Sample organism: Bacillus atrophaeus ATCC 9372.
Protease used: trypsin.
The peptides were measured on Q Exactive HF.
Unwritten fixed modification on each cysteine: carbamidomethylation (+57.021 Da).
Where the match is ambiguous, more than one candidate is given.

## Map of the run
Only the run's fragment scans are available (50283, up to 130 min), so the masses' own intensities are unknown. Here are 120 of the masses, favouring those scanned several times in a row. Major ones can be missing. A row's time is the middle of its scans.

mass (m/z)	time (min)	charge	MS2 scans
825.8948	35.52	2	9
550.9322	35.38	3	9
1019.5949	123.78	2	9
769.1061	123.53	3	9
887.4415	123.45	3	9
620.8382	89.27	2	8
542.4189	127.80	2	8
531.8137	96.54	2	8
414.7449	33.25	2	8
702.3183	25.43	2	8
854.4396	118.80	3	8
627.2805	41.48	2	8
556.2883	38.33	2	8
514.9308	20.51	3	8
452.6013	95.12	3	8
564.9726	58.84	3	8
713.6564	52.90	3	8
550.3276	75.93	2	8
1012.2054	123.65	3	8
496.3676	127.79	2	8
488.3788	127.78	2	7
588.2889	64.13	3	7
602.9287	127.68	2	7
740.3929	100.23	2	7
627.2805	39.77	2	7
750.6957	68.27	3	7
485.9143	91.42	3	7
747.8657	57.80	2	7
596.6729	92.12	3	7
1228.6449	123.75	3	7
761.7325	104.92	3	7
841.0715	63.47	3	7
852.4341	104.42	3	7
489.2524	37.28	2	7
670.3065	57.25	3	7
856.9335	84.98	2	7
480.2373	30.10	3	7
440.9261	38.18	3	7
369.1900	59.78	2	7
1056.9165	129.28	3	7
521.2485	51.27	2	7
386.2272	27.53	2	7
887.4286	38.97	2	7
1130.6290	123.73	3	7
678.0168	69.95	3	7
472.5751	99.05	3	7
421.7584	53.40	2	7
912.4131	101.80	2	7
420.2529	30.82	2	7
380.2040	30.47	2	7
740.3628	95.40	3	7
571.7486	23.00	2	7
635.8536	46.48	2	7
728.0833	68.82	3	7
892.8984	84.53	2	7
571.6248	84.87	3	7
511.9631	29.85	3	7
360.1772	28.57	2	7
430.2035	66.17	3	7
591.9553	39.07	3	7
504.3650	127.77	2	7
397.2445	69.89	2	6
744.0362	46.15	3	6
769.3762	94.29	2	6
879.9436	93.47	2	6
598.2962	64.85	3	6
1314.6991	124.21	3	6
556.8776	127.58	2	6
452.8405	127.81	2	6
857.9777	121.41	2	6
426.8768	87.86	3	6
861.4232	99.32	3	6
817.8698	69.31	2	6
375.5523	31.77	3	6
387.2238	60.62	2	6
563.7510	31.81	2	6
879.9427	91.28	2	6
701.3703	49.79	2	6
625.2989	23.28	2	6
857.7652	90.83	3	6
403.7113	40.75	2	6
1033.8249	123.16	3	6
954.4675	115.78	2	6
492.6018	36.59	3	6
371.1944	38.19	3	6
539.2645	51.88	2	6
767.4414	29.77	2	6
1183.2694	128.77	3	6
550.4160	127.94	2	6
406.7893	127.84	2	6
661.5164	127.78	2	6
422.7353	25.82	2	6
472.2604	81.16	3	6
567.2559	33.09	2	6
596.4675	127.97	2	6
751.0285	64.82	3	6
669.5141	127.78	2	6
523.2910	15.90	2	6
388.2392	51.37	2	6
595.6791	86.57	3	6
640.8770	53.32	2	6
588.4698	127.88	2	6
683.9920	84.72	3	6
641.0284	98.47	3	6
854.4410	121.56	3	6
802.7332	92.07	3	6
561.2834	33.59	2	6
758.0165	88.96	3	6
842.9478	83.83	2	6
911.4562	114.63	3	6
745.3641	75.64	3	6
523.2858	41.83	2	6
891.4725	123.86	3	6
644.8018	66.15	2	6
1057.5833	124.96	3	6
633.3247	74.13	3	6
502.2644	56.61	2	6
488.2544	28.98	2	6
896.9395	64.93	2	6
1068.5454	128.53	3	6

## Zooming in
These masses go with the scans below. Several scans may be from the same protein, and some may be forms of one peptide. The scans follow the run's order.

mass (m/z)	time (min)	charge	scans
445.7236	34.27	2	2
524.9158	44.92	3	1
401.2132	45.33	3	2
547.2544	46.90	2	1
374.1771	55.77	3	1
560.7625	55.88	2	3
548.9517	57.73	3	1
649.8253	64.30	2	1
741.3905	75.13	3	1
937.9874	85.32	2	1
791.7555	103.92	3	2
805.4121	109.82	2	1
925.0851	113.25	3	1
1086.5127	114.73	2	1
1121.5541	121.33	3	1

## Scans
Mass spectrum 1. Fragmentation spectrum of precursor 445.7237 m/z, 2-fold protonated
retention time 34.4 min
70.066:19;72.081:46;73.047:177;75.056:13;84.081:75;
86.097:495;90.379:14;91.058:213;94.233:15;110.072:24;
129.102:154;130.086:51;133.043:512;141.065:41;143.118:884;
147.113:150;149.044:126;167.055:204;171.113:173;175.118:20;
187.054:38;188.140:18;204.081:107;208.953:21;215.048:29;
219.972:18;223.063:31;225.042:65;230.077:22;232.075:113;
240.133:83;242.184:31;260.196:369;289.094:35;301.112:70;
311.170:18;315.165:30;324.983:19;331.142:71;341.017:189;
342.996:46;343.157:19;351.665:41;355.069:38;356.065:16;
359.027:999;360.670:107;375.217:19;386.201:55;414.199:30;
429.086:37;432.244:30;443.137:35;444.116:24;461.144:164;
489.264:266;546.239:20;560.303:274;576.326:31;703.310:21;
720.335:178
Fragment assignments: 84.08: K-NH3 immonium, 86.10: L/I immonium, 129.10: y1-H2O, 130.09: y1-NH3, 133.04: C(cam) immonium, 143.12: a2, 147.11: y1, 171.11: b2, 204.08: internal CA-CO, 230.08: internal GGD, 232.08: internal CA, 242.18: y2-H2O, 260.20: y2, 289.09: internal CAG, 301.11: internal AGGD, 331.14: b3, 343.16: internal GGDI, 351.67: y7-H2O(2+), 360.67: y7(2+), 375.22: y3, 432.24: y4, 489.26: y5, 560.30: y6, 703.31: y7-NH3, 720.34: y7
ID: GLCAGGDIK
Confidence: near certain
Could also be: none

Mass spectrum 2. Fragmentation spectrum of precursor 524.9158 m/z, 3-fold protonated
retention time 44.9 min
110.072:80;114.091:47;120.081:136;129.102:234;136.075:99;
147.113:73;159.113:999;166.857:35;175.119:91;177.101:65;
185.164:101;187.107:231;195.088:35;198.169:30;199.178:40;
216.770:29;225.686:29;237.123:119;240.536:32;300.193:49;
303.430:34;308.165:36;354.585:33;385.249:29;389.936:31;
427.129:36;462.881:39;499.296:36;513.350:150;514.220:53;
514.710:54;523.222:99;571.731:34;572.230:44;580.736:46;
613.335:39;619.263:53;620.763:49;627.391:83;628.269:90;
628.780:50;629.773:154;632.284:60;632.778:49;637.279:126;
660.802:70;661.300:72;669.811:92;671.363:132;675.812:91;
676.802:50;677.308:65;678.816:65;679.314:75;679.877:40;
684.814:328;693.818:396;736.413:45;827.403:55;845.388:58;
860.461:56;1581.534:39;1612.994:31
Fragment assignments: 129.10: y1-H2O, 136.08: Y immonium, 147.11: y1, 159.11: a2, 187.11: b2, 300.19: b3, 462.88: y11(3+), 514.22: y8-H2O(2+), 514.71: y8-NH3(2+), 523.22: y8(2+), 571.73: y9-H2O(2+), 572.23: y9-NH3(2+), 580.74: y9(2+), 628.27: y10-H2O(2+), 632.28: b11(2+), 637.28: y10(2+), 684.81: y11-H2O(2+), 693.82: y11(2+)
ID: SVLIDRDQSPNYK, carrying a calcium ion in place of two protons (+37.947 Da) at an undetermined site
Confidence: very likely
Could also be: none

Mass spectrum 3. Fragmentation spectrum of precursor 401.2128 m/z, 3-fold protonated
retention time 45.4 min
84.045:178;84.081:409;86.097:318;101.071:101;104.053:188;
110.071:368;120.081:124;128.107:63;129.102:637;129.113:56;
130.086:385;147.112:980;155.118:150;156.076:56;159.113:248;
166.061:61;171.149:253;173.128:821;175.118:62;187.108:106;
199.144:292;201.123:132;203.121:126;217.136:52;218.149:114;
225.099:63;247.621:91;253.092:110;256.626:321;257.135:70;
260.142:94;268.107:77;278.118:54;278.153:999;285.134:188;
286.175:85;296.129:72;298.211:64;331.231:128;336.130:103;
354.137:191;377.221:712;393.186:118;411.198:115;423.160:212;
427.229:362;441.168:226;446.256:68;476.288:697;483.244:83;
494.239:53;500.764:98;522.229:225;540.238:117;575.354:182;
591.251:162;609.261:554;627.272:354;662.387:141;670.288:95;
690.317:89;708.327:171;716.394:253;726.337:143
Fragment assignments: 84.08: K-NH3 immonium, 104.05: M immonium, 110.07: H immonium, 129.10: y1-H2O, 130.09: y1-NH3, 147.11: y1, 159.11: internal SV-CO, 171.15: internal VV-CO, 187.11: internal SV, 199.14: internal VV, 225.10: internal HS, 253.09: internal DH, 260.14: y2-H2O, 278.15: y2, 286.18: internal VSV, 298.21: internal VVV, 336.13: b3-H2O, 354.14: b3, 377.22: y3, 411.20: internal HSVS, 423.16: b4-H2O, 441.17: b4, 476.29: y4, 522.23: b5-H2O, 540.24: b5, 575.35: y5, 609.26: b6-H2O, 627.27: b6, 662.39: y6, 708.33: b7-H2O, 726.34: b7
ID: TDHSVSVVVMK
Confidence: near certain
Could also be: none

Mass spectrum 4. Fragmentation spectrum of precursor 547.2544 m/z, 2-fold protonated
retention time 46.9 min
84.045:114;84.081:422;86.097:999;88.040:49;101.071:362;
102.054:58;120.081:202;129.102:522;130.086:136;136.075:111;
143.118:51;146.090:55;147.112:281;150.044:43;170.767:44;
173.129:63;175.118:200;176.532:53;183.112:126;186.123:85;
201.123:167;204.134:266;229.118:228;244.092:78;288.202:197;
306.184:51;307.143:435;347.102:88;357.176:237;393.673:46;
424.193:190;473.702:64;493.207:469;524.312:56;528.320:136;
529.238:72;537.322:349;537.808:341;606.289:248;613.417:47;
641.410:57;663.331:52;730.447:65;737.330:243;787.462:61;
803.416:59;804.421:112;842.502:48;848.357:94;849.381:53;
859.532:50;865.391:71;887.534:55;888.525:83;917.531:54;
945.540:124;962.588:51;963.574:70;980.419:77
Fragment assignments: 84.05: E-H2O immonium, 84.08: K-NH3 immonium, 86.10: L/I immonium, 88.04: D immonium, 101.07: Q immonium, 102.05: E immonium, 129.10: y1-H2O, 130.09: y1-NH3, 147.11: y1, 201.12: a2, 229.12: b2, 244.09: internal DQ, 307.14: y2, 347.10: internal GEC, 357.18: b3, 424.19: y7-H2O(2+), 493.21: y4, 606.29: y5, 737.33: y6, 848.36: y7-NH3, 865.39: y7, 980.42: y8
ID: LDQMIGECK
Confidence: near certain
Could also be: none

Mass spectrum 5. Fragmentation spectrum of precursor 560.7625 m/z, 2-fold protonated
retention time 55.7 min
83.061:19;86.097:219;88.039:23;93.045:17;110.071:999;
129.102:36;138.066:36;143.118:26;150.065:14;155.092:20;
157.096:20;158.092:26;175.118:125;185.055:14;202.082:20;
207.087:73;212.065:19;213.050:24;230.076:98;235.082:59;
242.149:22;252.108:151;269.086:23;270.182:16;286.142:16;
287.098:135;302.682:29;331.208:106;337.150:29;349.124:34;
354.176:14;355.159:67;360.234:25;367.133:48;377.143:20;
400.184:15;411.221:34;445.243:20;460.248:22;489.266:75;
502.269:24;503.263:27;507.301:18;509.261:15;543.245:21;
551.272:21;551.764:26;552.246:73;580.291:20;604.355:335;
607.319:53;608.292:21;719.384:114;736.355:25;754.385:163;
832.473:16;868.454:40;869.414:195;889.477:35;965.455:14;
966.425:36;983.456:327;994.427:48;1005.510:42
Fragment assignments: 88.04: D immonium, 110.07: H immonium, 129.10: internal GV-CO, 157.10: internal GV, 158.09: y1-NH3, 175.12: y1, 235.08: b2-NH3, 252.11: b2, 286.14: internal EGV, 331.21: y3, 349.12: b3-H2O, 367.13: b3, 377.14: internal NDF, 460.25: y4, 552.25: prec-NH3(2+), 607.32: y5, 754.39: y6, 869.41: y7, 966.43: y8-NH3, 983.46: y8
ID: HNDFFEGVR
Confidence: near certain
Could also be: none
Likely co-fragmented peptide: DNGIDPFGKR (2+), giving 230.08: b2, 287.10: b3, 360.23: y3, 400.18: b4, 507.30: y4, 604.36: y5, 719.38: y6

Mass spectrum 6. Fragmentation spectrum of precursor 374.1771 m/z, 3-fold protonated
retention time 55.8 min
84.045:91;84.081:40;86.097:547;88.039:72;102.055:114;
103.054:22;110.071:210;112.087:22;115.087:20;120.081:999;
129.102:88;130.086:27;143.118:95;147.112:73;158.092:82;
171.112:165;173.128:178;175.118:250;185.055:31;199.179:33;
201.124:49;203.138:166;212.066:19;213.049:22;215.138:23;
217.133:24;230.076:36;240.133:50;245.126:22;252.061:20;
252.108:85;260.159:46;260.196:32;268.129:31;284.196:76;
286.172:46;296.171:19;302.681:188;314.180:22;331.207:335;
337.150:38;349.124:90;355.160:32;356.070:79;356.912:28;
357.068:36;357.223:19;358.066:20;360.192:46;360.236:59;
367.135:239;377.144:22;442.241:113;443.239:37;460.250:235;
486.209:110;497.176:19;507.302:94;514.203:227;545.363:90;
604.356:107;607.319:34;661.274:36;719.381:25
The same neutral mass as scan 5, in a different charge state and at about the same time. The peaks in common include that scan's b2, b3, y1, y3, y4 and y5.
Fragment assignments: 84.05: E-H2O immonium, 88.04: D immonium, 102.06: E immonium, 110.07: H immonium, 112.09: R-NH3 immonium, 120.08: F immonium, 158.09: y1-NH3, 175.12: y1, 252.11: b2, 314.18: y3-NH3, 331.21: y3, 349.12: b3-H2O, 367.14: b3, 377.14: internal NDF, 442.24: y4-H2O, 460.25: y4, 486.21: a4, 497.18: b4-NH3, 514.20: b4, 607.32: y5, 661.27: b5
ID: HNDFFEGVR
Confidence: near certain
Could also be: none
Likely co-fragmented peptide: DNGIDPFGKR (3+), giving 230.08: b2, 360.24: y3, 507.30: y4, 604.36: y5, 719.38: y6

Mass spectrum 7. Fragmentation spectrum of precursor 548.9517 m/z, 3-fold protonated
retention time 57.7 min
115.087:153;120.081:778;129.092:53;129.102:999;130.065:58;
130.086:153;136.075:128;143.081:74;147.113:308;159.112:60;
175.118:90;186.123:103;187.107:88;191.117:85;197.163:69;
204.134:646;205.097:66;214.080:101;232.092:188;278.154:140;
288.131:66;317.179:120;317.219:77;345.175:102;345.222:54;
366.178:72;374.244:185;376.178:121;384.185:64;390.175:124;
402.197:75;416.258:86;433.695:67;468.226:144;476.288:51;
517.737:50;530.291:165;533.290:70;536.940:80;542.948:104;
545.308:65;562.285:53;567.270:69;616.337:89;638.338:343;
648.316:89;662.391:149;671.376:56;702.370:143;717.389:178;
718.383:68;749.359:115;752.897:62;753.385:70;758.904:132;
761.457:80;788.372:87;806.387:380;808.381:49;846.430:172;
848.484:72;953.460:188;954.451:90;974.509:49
Relative to scan 3, the neutral mass is about 443.22 Da heavier. Shared peaks include that scan's y1, y2, y4 and y6.
Fragment assignments: 129.10: y1-H2O, 130.09: y1-NH3, 147.11: y1, 278.15: y2, 288.13: a2, 390.18: b6-H2O(2+), 433.70: b7-H2O(2+), 476.29: y4, 542.95: prec-H2O(3+), 662.39: y6, 761.46: y7, 848.48: y8
ID: EWKTDHSVSVVVMK
Confidence: very likely
Could also be: none
Likely co-fragmented peptide: AAFGTDSLEGK (2+), giving 143.08: b2, 204.13: y2, 533.29: y5, 648.32: y6, 806.39: y8, 953.46: y9

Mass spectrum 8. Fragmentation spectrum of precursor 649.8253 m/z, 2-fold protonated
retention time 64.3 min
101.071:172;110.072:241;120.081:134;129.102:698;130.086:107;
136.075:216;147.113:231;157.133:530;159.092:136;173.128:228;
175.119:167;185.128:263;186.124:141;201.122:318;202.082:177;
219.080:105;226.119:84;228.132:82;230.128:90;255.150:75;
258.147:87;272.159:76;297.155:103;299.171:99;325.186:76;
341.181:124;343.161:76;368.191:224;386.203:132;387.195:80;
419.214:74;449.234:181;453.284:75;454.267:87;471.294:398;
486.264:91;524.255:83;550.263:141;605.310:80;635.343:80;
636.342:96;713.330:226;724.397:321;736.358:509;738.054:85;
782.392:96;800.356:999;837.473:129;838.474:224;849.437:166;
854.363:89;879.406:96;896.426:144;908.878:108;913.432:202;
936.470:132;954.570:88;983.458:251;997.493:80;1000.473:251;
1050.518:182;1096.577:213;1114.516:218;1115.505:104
Fragment assignments: 136.08: Y immonium, 157.13: a2, 175.12: y1, 185.13: b2, 299.17: b3, 368.19: b4-H2O, 386.20: b4, 486.26: y4-CH4SO, 550.26: y4, 713.33: y5, 736.36: y6-CH4SO, 800.36: y6, 936.47: y8-CH4SO, 1000.47: y8, 1050.52: y9-CH4SO, 1114.52: y9
ID: ALNSLSYEM(ox)VR
Confidence: near certain
Could also be: none

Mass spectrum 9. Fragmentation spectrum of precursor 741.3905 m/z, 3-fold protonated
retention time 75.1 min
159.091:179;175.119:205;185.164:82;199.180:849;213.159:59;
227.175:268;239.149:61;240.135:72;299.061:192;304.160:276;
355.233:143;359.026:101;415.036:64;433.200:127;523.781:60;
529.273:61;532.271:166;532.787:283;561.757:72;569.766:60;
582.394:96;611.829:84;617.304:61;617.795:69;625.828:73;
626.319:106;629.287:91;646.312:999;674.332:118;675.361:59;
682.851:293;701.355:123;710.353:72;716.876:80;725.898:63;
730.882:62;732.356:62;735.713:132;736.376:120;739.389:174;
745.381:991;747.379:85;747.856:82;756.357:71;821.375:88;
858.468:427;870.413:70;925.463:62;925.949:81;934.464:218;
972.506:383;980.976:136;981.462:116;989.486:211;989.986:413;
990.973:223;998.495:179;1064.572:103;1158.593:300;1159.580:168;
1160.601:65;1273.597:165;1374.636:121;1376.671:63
Fragment assignments: 159.09: W immonium, 175.12: y1, 185.16: internal LV-CO, 199.18: a2, 213.16: internal LV, 227.18: b2, 304.16: y2, 355.23: b3, 433.20: y3, 523.78: b9-H2O(2+), 532.27: y4, 532.79: b9(2+), 582.39: b5, 625.83: b10(2+), 629.29: y5-NH3, 646.31: y5, 674.33: b11-NH3(2+), 682.85: b11(2+), 730.88: b12-NH3(2+), 735.71: prec-NH3(3+), 739.39: b12(2+), 745.38: y6, 747.86: y12-NH3(2+), 756.36: y12(2+), 858.47: y7, 870.41: y14(2+), 925.46: y15-H2O(2+), 925.95: y15-NH3(2+), 934.46: y15(2+), 972.51: y8, 989.49: y16-H2O(2+), 989.99: y16-NH3(2+), 998.50: y16(2+), 1064.57: b9, 1158.59: y9, 1273.60: y10
ID: LIQKVEHTDWNLVNVEER
Confidence: near certain
Could also be: none

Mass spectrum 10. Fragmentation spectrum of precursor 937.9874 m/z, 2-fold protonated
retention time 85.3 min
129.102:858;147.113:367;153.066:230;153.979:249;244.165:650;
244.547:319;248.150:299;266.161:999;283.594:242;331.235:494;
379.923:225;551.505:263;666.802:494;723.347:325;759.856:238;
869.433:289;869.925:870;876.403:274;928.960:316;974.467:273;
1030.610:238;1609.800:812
Fragment assignments: 129.10: y1-H2O, 147.11: y1, 248.15: b2-H2O, 266.16: b2, 331.24: y3, 666.80: b11(2+), 723.35: b12(2+), 1609.80: y14
ID: HKTLEECFATDLVLAK
Confidence: very likely
Could also be: none

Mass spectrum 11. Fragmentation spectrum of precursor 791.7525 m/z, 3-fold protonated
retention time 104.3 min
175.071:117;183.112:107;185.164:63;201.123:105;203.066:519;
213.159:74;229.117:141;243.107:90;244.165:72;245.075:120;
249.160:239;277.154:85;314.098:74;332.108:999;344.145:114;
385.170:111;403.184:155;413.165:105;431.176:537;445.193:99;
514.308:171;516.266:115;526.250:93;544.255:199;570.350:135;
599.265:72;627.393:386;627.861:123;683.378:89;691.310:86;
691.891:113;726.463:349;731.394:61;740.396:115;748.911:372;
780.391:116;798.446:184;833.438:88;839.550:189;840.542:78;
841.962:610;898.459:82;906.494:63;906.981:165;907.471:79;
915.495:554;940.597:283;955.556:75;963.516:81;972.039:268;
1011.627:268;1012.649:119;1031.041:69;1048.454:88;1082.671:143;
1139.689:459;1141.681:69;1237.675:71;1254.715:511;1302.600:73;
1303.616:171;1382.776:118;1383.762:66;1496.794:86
Fragment assignments: 175.07: a2, 185.16: internal VL-CO, 201.12: internal EV-CO, 203.07: b2, 213.16: internal VL, 229.12: internal EV, 243.11: internal NQ, 244.17: y2, 245.08: internal DE, 314.10: b3-H2O, 332.11: b3, 344.15: internal DEV, 403.18: a4, 413.17: b4-H2O, 431.18: b4, 514.31: y4, 516.27: a5, 526.25: b5-H2O, 544.26: b5, 570.35: y11(2+), 627.39: y5, 627.86: y12(2+), 683.38: y13-NH3(2+), 691.89: y13(2+), 726.46: y6, 740.40: y14-NH3(2+), 748.91: y14(2+), 798.45: y15(2+), 839.55: y7, 841.96: y16(2+), 906.49: y17-H2O(2+), 906.98: y17-NH3(2+), 915.50: y17(2+), 940.60: y8, 963.52: y18-NH3(2+), 972.04: y18(2+), 1011.63: y9, 1082.67: y10, 1139.69: y11, 1237.68: y12-NH3, 1254.72: y12, 1382.78: y13
ID: SDEVLFSVNQN(deam)GAATIVLNRPK
Confidence: near certain
Could also be: none

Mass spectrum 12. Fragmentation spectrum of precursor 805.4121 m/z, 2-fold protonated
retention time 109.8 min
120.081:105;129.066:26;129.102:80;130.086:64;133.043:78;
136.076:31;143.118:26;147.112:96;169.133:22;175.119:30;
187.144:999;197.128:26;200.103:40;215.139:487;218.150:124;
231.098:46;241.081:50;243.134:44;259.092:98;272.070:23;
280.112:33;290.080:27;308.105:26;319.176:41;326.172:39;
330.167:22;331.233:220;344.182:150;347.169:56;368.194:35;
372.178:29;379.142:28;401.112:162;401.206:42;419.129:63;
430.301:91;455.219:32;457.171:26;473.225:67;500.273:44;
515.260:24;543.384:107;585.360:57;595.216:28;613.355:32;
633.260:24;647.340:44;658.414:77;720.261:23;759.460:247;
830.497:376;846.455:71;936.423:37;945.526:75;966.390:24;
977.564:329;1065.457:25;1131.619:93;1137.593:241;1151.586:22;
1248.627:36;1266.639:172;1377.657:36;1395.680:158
Fragment assignments: 120.08: F immonium, 129.10: y1-H2O, 130.09: y1-NH3, 133.04: C(cam) immonium, 147.11: y1, 187.14: a2, 197.13: b2-H2O, 215.14: b2, 218.15: y2, 231.10: internal EE-CO, 241.08: internal EE-H2O, 243.13: internal LE, 259.09: internal EE, 272.07: internal EC-H2O, 280.11: internal CF-CO, 290.08: internal EC, 308.11: internal CF, 326.17: b3-H2O, 330.17: internal TDL, 331.23: y3, 344.18: b3, 372.18: internal LEE, 379.14: internal CFA, 401.21: internal ATDL, 430.30: y4, 473.23: b4, 543.38: y5, 633.26: b5, 658.41: y6, 759.46: y7, 830.50: y8, 977.56: y9, 1137.59: y10, 1248.63: y11-H2O, 1266.64: y11, 1377.66: y12-H2O, 1395.68: y12
ID: TLEECFATDLVLAK
Confidence: near certain
Could also be: none

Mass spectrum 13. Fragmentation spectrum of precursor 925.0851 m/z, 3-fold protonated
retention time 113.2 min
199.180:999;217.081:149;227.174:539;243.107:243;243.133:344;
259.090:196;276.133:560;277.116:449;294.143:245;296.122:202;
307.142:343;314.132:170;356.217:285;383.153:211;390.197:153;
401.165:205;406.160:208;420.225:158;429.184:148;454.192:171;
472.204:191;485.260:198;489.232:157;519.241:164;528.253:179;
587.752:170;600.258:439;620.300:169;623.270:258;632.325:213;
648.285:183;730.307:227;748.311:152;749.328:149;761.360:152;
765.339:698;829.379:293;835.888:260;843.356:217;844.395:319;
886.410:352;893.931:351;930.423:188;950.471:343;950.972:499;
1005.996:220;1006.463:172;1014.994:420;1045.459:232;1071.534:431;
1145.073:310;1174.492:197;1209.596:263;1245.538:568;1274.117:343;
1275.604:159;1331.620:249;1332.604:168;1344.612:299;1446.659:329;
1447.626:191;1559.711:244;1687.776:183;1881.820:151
Fragment assignments: 276.13: y2-H2O, 277.12: y2-NH3, 294.14: y2, 296.12: internal PSE-H2O, 314.13: internal PSE, 401.17: internal PSES, 429.18: b3, 472.20: internal PSESA, 528.25: b4, 587.75: b10(2+), 600.26: internal PSESAQ, 623.27: b11(2+), 730.31: b6, 748.31: y7-NH3, 765.34: y7, 829.38: b7, 930.42: b8, 1045.46: b9, 1174.49: b10, 1245.54: b11, 1344.61: b12
ID: YQHVSDVTDEAVNQFFQPSESAQF
Confidence: very likely
Could also be: none
Likely co-fragmented peptide: LLEEFLELVQIDSETKHEAEICK (3+), giving 227.17: b2, 307.14: y2, 356.22: b3, 420.23: y3, 485.26: b4, 620.30: y5, 632.33: b5, 1331.62: y11, 1687.78: y14

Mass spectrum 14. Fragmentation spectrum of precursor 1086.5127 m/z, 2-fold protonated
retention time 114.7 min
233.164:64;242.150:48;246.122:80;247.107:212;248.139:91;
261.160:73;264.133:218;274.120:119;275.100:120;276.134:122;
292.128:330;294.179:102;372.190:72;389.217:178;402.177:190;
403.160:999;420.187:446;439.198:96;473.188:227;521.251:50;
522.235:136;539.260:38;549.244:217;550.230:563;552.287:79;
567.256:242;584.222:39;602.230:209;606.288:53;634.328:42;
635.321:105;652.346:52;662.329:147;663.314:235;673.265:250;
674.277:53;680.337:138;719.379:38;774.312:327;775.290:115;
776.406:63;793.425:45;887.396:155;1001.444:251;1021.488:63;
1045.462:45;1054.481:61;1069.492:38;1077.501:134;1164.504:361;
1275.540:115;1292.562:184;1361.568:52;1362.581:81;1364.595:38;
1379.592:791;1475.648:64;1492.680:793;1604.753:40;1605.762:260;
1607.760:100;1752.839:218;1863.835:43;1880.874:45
Fragment assignments: -
ID: unknown

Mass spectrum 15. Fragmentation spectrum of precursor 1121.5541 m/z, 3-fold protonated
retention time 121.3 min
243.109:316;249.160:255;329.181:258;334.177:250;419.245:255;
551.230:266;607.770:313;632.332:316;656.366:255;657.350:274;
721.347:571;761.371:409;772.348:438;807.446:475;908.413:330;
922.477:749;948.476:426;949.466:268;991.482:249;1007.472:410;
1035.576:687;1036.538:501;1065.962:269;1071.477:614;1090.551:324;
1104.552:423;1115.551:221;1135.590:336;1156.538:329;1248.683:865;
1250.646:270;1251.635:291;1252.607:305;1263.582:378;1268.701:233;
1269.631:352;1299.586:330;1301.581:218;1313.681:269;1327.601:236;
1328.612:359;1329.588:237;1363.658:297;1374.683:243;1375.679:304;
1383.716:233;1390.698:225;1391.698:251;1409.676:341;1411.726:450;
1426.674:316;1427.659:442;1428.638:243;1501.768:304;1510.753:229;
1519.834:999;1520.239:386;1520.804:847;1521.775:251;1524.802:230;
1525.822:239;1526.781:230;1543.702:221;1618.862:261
Fragment assignments: 249.16: a2, 334.18: b3, 632.33: y6, 761.37: y7, 908.41: y8, 1007.47: y9-CH4SO, 1071.48: y9, 1299.59: y11, 1427.66: y13, 1520.24: b29-NH3(2+)
ID: YLGLTASVIHAADVLYMNGADIYM(ox)ESGALER via the M+3 peak
Confidence: toss-up
Could also be: YLGLTASVIHAADVLYMN(deam)GADIYM(ox)ESGALER via the M+2 peak, long shot
The 1 Da shift has two readings: isotope or deamidation.

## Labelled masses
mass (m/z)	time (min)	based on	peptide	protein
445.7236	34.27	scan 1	GLCAGGDIK	3-hydroxyisobutyryl-CoA hydrolase (A0ABN3Z7M7)
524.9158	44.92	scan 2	SVLIDRDQSPNYK + a calcium ion in place of two protons (+37.947 Da) (site open)	3-hydroxyisobutyryl-CoA hydrolase (A0ABN3Z7M7)
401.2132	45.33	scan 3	TDHSVSVVVMK	3-hydroxyisobutyryl-CoA hydrolase (A0ABN3Z7M7)
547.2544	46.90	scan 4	LDQMIGECK	3-hydroxyisobutyryl-CoA hydrolase (A0ABN3Z7M7)
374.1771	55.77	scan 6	HNDFFEGVR	3-hydroxyisobutyryl-CoA hydrolase (A0ABN3Z7M7)
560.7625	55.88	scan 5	HNDFFEGVR	3-hydroxyisobutyryl-CoA hydrolase (A0ABN3Z7M7)
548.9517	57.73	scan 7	EWKTDHSVSVVVMK	3-hydroxyisobutyryl-CoA hydrolase (A0ABN3Z7M7)
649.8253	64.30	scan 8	ALNSLSYEM(ox)VR	3-hydroxyisobutyryl-CoA hydrolase (A0ABN3Z7M7)
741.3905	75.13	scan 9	LIQKVEHTDWNLVNVEER	3-hydroxyisobutyryl-CoA hydrolase (A0ABN3Z7M7)
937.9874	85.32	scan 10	HKTLEECFATDLVLAK	3-hydroxyisobutyryl-CoA hydrolase (A0ABN3Z7M7)
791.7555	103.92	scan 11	SDEVLFSVNQN(deam)GAATIVLNRPK	3-hydroxyisobutyryl-CoA hydrolase (A0ABN3Z7M7)
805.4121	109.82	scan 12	TLEECFATDLVLAK	3-hydroxyisobutyryl-CoA hydrolase (A0ABN3Z7M7)
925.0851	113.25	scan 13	YQHVSDVTDEAVNQFFQPSESAQF	3-hydroxyisobutyryl-CoA hydrolase (A0ABN3Z7M7)
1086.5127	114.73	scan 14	not assigned	-
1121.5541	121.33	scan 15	YLGLTASVIHAADVLYMNGADIYM(ox)ESGALER via the M+3 peak (uncertain)	3-hydroxyisobutyryl-CoA hydrolase (A0ABN3Z7M7), if the peptide is right

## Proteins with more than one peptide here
- Scans 1, 2, 3, 4, 5, 6, 7, 8, 9, 10, 11, 12 and 13: 12 peptides of 3-hydroxyisobutyryl-CoA hydrolase (BATR1942_02830, A0ABN3Z7M7). These scans cover residues 2-34, 42-55, 61-69, 195-221, 288-303 and 308-353 of its 353 residues. Scan 15 may belong here too.